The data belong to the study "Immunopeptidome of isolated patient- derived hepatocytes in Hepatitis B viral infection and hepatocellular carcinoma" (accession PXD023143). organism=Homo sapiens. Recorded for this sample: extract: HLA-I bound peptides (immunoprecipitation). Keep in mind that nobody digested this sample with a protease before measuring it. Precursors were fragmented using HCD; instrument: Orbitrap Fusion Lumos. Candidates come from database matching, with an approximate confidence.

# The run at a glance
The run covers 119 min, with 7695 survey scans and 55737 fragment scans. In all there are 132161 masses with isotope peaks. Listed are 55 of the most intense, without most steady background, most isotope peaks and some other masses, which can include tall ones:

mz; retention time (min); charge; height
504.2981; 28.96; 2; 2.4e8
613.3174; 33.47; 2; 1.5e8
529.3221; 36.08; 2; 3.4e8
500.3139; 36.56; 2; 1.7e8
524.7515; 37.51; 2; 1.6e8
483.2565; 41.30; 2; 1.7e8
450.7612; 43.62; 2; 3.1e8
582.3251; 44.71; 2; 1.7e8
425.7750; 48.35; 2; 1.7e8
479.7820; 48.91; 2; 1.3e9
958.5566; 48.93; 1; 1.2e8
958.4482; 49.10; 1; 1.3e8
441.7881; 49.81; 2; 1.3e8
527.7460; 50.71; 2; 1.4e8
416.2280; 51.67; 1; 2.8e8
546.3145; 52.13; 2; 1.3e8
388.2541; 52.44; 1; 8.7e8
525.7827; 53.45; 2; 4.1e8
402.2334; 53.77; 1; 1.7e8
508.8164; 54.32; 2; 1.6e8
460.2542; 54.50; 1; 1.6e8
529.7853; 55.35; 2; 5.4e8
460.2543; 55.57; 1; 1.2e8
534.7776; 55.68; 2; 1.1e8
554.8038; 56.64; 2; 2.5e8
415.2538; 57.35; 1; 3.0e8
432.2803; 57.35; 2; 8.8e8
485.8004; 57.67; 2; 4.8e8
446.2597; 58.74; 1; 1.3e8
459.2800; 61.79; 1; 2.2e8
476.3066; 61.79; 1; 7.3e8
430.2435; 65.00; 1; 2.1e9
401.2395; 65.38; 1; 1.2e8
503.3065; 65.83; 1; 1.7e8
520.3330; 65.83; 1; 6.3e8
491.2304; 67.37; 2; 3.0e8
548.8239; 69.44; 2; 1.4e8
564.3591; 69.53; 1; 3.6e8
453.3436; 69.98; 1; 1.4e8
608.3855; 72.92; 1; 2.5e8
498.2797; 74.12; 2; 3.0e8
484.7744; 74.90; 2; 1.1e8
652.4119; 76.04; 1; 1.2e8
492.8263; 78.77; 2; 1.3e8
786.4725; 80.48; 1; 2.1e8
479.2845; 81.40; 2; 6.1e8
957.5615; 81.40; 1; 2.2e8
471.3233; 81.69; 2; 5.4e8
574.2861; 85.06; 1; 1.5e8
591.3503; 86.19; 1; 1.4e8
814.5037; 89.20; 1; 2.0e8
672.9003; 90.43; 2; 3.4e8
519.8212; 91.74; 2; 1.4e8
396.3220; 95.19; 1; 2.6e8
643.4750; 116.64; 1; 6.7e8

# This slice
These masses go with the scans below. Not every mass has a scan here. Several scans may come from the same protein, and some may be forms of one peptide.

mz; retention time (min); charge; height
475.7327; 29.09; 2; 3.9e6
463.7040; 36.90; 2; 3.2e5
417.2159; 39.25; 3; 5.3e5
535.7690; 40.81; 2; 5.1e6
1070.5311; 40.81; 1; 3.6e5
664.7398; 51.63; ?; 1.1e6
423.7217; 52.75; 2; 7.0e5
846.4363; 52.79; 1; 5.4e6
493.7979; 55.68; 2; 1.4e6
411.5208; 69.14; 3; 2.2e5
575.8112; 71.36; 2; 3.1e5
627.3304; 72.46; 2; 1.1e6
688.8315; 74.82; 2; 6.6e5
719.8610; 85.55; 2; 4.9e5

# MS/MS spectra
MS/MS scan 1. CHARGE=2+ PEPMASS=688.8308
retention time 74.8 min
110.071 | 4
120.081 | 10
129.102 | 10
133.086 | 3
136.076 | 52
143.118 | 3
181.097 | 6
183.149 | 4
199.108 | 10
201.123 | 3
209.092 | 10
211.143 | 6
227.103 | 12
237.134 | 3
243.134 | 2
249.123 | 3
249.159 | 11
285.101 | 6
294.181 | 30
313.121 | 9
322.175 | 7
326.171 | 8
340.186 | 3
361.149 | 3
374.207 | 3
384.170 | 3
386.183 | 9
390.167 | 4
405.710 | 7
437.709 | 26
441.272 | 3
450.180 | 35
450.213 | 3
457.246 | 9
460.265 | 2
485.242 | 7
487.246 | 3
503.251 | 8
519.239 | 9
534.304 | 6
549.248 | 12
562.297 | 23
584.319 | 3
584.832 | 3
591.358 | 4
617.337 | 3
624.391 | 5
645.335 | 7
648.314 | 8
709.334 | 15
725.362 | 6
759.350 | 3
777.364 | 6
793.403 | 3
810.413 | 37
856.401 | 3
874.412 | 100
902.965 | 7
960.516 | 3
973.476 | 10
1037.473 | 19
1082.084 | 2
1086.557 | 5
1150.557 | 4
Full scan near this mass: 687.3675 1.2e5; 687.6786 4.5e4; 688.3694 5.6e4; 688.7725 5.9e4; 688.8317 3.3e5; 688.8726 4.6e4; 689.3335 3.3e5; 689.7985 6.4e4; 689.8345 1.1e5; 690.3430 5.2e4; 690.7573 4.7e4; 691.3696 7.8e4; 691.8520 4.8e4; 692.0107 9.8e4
Assignment: EPIYPEVVHM[Oxidation]F, 99%
Source protein: Serine/threonine-protein phosphatase 2A 56 kDa regulatory subunit gamma isoform (PPP2R5C, Q13362)
Peaks accounted for: 110.071 imm H, 120.081 imm F, 136.076 imm Y, 183.149 int. PI-CO, 199.108 a2, 209.092 b2-H2O, 211.143 int. PI, 227.103 b2, 237.134 int. VH, 249.123 y2-CH4SO, 285.101 int. HM[Oxidation], 313.121 y2, 322.175 b3-H2O, 326.171 int. PEV, 340.186 b3, 374.207 int. PIY, 384.170 int. VHM[Oxidation], 386.183 y3-CH4SO, 390.167 int. YPE, 405.710 y7-CH4SO++, 437.709 y7++, 450.180 y3, 485.242 b4-H2O, 503.251 b4, 519.239 y8++, 549.248 y4, 562.297 int. PEVVH, 584.319 y5-CH4SO, 648.314 y5, 709.334 int. PEVVHM[Oxidation], 759.350 y6-H2O, 777.364 y6, 810.413 y7-CH4SO, 856.401 y7-H2O, 874.412 y7, 973.476 y8-CH4SO, 1037.473 y8, 1086.557 y9-CH4SO, 1150.557 y9

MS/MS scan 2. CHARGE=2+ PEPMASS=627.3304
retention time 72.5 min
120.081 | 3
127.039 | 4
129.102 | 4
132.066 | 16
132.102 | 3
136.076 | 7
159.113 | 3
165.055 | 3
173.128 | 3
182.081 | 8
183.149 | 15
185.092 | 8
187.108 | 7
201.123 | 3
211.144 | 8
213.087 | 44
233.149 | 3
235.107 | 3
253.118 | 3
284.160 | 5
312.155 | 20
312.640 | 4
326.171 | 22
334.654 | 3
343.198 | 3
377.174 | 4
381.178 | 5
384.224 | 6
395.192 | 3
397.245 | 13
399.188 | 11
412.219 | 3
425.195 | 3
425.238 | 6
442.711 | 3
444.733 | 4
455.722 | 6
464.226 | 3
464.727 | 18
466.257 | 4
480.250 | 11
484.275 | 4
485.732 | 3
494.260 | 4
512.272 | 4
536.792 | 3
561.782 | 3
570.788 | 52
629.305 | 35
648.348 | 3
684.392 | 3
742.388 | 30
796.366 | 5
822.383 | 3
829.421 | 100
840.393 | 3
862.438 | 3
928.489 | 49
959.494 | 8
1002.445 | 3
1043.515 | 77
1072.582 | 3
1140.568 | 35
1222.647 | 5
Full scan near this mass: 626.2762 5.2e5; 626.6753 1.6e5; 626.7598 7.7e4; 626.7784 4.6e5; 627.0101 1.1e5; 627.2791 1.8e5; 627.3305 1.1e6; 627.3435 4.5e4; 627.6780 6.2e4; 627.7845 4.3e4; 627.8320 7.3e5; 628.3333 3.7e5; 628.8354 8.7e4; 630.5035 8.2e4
Assignment: LPDVSLGRYAY, 99%
Source protein: Mucolipin-1 (MCOLN1, Q9GZU1)
Peaks accounted for: 136.076 imm Y, 159.113 int. VS-CO, 173.128 int. SL-CO, 182.081 y1, 183.149 a2, 185.092 int. PD-CO, 187.108 int. VS, 201.123 int. SL, 211.144 b2, 213.087 int. PD, 235.107 y2-H2O, 253.118 y2, 312.155 int. PDV, 326.171 b3, 397.245 a4, 399.188 int. PDVS, 425.238 b4, 484.275 a5, 494.260 b5-H2O, 512.272 b5, 536.792 b10++, 561.782 y10-H2O++, 570.788 y10++, 629.305 y5, 742.388 y6, 829.421 y7, 928.489 y8, 1043.515 y9, 1072.582 b10, 1140.568 y10

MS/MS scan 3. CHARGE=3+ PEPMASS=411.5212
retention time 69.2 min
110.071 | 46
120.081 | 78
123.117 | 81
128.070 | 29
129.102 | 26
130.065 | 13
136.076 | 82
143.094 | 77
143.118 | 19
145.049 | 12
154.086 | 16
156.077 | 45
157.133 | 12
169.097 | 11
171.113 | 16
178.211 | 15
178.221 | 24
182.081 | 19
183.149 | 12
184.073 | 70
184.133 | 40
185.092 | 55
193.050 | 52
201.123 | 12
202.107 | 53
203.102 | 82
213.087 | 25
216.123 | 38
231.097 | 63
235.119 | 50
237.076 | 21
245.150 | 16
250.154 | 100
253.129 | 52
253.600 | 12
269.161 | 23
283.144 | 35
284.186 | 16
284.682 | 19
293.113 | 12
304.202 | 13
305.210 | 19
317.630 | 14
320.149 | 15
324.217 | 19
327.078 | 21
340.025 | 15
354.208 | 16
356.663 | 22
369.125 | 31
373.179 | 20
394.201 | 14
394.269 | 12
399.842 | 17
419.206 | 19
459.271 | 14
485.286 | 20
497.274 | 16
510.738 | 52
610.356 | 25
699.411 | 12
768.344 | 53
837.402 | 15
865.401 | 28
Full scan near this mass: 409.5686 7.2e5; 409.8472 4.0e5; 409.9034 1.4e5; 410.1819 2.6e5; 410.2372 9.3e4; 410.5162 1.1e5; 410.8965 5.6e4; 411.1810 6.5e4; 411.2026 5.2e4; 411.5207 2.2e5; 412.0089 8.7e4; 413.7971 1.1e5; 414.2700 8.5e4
Assignment: DPFRDWYPH, 90%
Source protein: Heat shock protein beta-1 (HSPB1, P04792)
Peaks accounted for: 110.071 imm H, 120.081 imm F, 136.076 imm Y, 156.077 y1, 185.092 a2, 213.087 b2, 235.119 y2-H2O, 253.129 y2, 373.179 y8+++, 419.206 int. FRD, 510.738 y7++, 865.401 int. PFRDWY

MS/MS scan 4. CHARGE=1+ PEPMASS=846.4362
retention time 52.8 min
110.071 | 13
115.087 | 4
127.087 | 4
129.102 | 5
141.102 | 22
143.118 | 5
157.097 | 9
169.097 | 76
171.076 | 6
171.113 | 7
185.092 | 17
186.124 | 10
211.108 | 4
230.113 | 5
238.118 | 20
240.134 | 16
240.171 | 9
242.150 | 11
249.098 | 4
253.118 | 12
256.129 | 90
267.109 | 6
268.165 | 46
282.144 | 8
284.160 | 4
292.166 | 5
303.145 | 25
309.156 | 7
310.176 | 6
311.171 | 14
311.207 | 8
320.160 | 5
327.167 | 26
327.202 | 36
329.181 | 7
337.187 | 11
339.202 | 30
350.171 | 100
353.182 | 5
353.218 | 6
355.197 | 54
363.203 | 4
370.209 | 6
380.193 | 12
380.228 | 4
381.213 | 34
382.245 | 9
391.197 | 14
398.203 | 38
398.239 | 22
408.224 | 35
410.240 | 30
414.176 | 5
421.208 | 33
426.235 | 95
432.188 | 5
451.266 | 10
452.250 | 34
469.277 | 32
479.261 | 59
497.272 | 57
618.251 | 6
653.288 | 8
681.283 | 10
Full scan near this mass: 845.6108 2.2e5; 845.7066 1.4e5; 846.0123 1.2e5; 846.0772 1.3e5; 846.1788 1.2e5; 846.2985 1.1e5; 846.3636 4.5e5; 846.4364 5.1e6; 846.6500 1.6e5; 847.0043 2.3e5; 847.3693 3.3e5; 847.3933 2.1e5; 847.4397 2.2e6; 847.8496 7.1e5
Assignment: SPAVAAPAY, 99%
Source protein: Heat shock protein beta-1 (HSPB1, P04792)
Peaks accounted for: 141.102 int. PA-CO, 143.118 int. AV-CO, 157.097 a2, 169.097 int. PA, 171.113 int. AV, 185.092 b2, 240.134 int. AAP, 242.150 int. AVA, 253.118 y2, 256.129 b3, 268.165 int. PAV, 311.171 int. AAPA, 327.202 a4, 337.187 b4-H2O, 339.202 int. PAVA, 350.171 y3, 355.197 b4, 398.239 a5, 408.224 b5-H2O, 410.240 int. PAVAA, 421.208 y4, 426.235 b5, 469.277 a6, 479.261 b6-H2O, 497.272 b6

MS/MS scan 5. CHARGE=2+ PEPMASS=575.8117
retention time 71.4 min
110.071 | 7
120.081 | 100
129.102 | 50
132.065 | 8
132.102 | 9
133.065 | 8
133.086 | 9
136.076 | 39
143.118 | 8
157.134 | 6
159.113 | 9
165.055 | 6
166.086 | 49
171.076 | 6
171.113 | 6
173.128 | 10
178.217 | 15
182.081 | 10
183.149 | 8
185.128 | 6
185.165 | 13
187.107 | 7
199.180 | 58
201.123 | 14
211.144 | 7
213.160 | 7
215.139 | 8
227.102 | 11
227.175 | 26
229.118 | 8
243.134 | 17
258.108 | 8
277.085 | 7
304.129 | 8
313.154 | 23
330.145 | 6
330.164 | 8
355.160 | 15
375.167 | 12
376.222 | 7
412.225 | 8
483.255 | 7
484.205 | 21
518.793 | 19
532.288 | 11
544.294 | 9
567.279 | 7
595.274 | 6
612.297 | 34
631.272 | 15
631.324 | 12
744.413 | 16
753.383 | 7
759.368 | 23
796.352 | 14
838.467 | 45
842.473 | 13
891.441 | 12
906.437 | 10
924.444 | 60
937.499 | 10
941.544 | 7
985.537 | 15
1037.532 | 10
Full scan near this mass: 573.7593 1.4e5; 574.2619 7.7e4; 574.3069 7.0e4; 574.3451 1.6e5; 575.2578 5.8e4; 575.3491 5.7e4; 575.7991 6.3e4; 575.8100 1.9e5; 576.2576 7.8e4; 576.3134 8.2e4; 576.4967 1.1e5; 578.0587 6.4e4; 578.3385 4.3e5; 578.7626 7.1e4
Assignment: IIKPEQEFF, 99%
Source protein: Anoctamin-6 (ANO6, Q4KMQ2)
Peaks accounted for: 120.081 imm F, 166.086 y1, 199.180 a2, 227.175 b2, 313.154 y2, 355.160 int. PEQ, 483.255 int. KPEQ, 484.205 int. PEQE, 631.272 int. PEQEF, 796.352 y6, 838.467 b7, 906.437 y7-H2O, 924.444 y7, 985.537 b8, 1037.532 y8

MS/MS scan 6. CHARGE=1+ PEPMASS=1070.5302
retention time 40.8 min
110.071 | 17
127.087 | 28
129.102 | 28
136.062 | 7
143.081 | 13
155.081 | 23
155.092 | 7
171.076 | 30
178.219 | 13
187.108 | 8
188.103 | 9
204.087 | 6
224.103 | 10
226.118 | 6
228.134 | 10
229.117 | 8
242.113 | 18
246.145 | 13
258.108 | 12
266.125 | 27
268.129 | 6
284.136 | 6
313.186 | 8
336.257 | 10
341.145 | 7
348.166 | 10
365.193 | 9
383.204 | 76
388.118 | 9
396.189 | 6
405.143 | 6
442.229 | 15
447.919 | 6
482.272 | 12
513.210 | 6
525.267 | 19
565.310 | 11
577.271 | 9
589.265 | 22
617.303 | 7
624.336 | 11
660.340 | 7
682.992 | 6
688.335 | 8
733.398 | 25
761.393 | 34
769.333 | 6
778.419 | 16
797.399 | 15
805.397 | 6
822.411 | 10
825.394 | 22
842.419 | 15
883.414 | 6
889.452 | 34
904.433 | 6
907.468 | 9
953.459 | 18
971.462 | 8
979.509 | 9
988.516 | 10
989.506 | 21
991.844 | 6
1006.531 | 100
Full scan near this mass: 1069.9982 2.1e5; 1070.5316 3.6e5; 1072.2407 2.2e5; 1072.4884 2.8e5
Assignment: ALQEM[Oxidation]VHQV, 99%
Source protein: Enhancer of filamentation 1 (NEDD9, Q14511)
Peaks accounted for: 110.071 imm H, 228.134 y2-H2O, 246.145 y2, 313.186 b3, 365.193 y3-H2O, 383.204 y3, 405.143 int. QEM[Oxidation], 442.229 b4, 482.272 y4, 513.210 int. EM[Oxidation]VH, 525.267 b5-CH4SO, 565.310 y5-CH4SO, 589.265 b5, 624.336 b6-CH4SO, 660.340 a6, 688.335 b6, 761.393 b7-CH4SO, 797.399 a7, 822.411 y7-CH4SO, 825.394 b7, 889.452 b8-CH4SO, 953.459 b8, 1006.531 parent-CH4SO

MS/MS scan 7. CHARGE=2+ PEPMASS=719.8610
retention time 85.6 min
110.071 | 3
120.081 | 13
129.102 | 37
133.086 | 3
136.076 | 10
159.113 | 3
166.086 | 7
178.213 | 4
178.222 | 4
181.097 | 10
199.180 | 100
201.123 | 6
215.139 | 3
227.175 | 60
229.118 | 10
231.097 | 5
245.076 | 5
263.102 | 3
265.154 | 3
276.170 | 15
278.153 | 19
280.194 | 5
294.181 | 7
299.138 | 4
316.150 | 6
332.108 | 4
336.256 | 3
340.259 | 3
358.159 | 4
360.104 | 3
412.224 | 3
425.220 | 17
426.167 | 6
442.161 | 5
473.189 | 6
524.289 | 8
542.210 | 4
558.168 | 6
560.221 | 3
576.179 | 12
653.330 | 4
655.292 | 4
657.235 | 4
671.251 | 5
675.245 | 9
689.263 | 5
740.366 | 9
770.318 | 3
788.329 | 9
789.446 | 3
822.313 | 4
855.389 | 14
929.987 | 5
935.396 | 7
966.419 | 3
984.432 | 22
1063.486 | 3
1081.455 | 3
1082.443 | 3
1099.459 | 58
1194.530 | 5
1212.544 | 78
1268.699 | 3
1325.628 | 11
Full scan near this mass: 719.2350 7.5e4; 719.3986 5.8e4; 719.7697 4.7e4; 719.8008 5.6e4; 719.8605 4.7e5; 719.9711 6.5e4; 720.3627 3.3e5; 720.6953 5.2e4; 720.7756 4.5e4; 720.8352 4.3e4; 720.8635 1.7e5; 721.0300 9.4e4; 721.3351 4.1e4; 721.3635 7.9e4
Assignment: LLLDEDSEVFKM, 99%
Source protein: PDZ and LIM domain protein 2 (PDLIM2, Q96JY6)
Peaks accounted for: 120.081 imm F, 199.180 a2, 201.123 int. LD-CO, 227.175 b2, 229.118 int. LD, 245.076 int. DE, 276.170 int. FK, 278.153 y2, 316.150 int. SEV, 332.108 int. EDS, 340.259 b3, 358.159 int. LDE, 360.104 int. DED, 425.220 y3, 473.189 int. LDED, 524.289 y4, 653.330 y5, 740.366 y6, 855.389 y7, 966.419 y8-H2O, 984.432 y8, 1081.455 y9-H2O, 1099.459 y9, 1194.530 y10-H2O, 1212.544 y10, 1325.628 y11

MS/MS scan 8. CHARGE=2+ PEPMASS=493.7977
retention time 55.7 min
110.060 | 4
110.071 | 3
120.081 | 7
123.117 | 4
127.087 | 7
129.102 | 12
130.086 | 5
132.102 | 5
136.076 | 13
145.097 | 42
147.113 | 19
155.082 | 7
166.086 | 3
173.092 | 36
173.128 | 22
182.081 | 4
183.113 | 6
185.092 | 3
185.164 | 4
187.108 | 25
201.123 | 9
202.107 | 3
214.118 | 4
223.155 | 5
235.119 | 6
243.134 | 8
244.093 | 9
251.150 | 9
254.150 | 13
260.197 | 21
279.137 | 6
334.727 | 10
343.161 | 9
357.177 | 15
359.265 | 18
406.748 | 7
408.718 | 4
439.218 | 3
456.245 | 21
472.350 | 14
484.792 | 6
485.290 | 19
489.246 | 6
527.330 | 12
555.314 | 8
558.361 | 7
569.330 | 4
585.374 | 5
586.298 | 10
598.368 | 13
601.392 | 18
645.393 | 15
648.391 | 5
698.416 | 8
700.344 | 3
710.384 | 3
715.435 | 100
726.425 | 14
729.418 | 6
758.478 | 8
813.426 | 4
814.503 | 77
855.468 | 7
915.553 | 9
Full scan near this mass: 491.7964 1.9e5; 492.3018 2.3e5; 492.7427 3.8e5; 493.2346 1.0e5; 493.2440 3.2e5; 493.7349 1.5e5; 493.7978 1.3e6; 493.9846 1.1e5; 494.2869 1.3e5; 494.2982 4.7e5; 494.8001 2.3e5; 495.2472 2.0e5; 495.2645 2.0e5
Assignment: ATVNEIVLK, 99%
Source protein: Target of rapamycin complex 2 subunit MAPKAP1 (MAPKAP1, Q9BPZ7)
Peaks accounted for: 129.102 y1-H2O, 130.086 y1-NH3, 145.097 a2, 147.113 y1, 155.082 b2-H2O, 173.092 b2, 173.128 int. TV-CO, 183.113 int. TV-H2O, 201.123 int. TV, 214.118 int. VN, 243.134 int. EI, 244.093 int. NE, 254.150 b3-H2O, 260.197 y2, 343.161 int. VNE, 357.177 int. NEI, 359.265 y3, 456.245 int. VNEI, 472.350 y4, 484.792 parent-H2O++, 485.290 parent-NH3++, 601.392 y5, 715.435 y6, 814.503 y7, 915.553 y8

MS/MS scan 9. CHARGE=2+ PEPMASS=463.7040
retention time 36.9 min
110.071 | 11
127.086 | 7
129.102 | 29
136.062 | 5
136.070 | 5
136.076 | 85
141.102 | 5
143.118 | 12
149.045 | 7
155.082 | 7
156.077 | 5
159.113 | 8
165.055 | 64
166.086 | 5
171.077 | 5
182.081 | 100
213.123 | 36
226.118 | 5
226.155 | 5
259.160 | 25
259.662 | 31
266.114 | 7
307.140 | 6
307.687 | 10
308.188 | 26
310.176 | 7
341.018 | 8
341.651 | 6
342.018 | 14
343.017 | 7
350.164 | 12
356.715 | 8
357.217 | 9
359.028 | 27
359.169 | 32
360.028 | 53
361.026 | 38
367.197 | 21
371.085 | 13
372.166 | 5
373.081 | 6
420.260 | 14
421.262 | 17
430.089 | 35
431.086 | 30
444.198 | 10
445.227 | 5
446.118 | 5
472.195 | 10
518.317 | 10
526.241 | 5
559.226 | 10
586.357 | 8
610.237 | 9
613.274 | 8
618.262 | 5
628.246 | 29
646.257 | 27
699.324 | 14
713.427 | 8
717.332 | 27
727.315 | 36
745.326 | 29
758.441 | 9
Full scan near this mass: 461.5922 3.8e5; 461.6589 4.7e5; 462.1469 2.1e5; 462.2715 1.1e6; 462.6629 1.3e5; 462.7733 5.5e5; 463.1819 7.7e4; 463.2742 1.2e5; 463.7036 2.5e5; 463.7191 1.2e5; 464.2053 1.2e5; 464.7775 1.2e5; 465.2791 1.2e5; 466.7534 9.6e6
Assignment: GGYGHSSVY, 98%
Source protein: Attractin (ATRN, O75882)
Peaks accounted for: 110.071 imm H, 136.076 imm Y, 182.081 y1, 444.198 a5, 472.195 b5, 559.226 b6, 618.262 a7, 628.246 b7-H2O, 646.257 b7, 717.332 a8, 727.315 b8-H2O, 745.326 b8

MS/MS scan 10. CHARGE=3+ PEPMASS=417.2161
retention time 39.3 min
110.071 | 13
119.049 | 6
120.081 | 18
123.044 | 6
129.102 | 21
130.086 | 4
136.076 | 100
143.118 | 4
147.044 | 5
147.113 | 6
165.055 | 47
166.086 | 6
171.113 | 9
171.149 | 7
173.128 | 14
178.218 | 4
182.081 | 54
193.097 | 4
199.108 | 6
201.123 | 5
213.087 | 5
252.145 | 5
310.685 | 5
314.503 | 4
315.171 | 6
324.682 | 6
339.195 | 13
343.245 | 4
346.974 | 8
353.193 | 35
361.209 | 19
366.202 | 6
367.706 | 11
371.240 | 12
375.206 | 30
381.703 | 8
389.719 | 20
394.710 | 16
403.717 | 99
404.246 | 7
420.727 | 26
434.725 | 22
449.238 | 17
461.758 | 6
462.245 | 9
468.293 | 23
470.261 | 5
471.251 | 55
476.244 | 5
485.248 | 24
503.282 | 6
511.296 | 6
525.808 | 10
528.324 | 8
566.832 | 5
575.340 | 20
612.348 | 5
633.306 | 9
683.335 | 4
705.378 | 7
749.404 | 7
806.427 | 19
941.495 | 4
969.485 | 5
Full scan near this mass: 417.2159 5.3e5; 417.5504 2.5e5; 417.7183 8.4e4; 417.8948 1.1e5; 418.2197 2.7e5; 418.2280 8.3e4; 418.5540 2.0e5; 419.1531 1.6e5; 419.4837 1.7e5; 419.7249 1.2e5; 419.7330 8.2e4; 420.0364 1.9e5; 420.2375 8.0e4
Assignment: TPVRTGHGYVY, 99%
Source protein: Enhancer of filamentation 1 (NEDD9, Q14511)
Peaks accounted for: 110.071 imm H, 136.076 imm Y, 171.113 a2, 182.081 y1, 199.108 b2, 366.202 b7-H2O++, 375.206 b7++, 394.710 b8-H2O++, 403.717 b8++, 476.244 b9-H2O++, 485.248 b9++, 511.296 int. PVRTG, 612.348 b6, 749.404 b7, 806.427 b8, 941.495 a9, 969.485 b9

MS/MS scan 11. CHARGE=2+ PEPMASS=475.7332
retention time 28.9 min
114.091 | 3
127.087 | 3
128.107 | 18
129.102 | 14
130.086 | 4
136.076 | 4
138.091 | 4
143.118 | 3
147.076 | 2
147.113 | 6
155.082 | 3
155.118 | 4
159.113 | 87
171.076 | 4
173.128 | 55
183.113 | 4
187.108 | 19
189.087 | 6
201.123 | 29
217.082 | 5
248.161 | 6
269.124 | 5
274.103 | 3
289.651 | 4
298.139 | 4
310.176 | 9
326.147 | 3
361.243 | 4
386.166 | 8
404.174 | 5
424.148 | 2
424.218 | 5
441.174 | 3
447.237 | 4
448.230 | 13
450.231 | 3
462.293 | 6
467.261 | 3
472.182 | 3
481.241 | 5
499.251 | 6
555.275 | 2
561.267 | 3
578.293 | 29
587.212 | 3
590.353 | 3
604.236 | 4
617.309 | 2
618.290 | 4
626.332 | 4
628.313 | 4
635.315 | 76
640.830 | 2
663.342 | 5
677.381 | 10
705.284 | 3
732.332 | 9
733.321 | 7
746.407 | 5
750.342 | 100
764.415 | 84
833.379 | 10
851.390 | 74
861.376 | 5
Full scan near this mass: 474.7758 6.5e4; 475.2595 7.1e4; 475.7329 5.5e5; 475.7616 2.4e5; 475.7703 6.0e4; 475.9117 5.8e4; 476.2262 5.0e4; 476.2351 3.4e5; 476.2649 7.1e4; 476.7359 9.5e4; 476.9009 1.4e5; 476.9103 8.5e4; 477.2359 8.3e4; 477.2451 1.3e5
Assignment: VTDGPGNYK, 99%
Source protein: Attractin (ATRN, O75882)
Peaks accounted for: 127.087 int. GP-CO, 129.102 y1-H2O, 130.086 y1-NH3, 136.076 imm Y, 147.113 y1, 155.082 int. GP, 173.128 a2, 183.113 b2-H2O, 189.087 int. TD-CO, 201.123 b2, 217.082 int. TD, 269.124 int. PGN, 274.103 int. TDG, 289.651 y5++, 298.139 b3-H2O, 310.176 y2, 326.147 int. GPGN, 424.218 y3, 481.241 y4, 561.267 y5-NH3, 578.293 y5, 618.290 y6-NH3, 635.315 y6, 732.332 y7-H2O, 733.321 y7-NH3, 750.342 y7, 833.379 y8-H2O, 851.390 y8

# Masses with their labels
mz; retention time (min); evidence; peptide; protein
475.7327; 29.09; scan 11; VTDGPGNYK; ATRN
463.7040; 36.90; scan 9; GGYGHSSVY; ATRN
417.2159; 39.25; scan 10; TPVRTGHGYVY; NEDD9
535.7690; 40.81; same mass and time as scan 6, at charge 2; ALQEM[Oxidation]VHQV; NEDD9
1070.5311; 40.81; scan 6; ALQEM[Oxidation]VHQV; NEDD9
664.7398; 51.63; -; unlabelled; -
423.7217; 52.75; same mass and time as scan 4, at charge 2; SPAVAAPAY; HSPB1
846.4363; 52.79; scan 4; SPAVAAPAY; HSPB1
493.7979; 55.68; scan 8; ATVNEIVLK; MAPKAP1
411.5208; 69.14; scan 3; DPFRDWYPH; HSPB1
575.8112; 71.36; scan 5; IIKPEQEFF; ANO6
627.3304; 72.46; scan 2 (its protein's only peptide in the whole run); LPDVSLGRYAY; MCOLN1 (rests on one peptide)
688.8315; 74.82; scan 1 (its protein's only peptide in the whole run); EPIYPEVVHM[Oxidation]F; PPP2R5C (rests on one peptide)
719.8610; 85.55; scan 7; LLLDEDSEVFKM; PDLIM2

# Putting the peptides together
- Scans 3 and 4: 2 peptides of Heat shock protein beta-1 (HSPB1, P04792). These scans cover residues 17-25 and 65-73 of its 205 residues.
- Scans 6 and 10: 2 peptides of Enhancer of filamentation 1 (NEDD9, Q14511). These scans cover residues 156-166 and 806-814 of its 834 residues.
- Scans 9 and 11: 2 peptides of Attractin (ATRN, O75882). These scans cover residues 145-153 and 499-507 of its 1429 residues.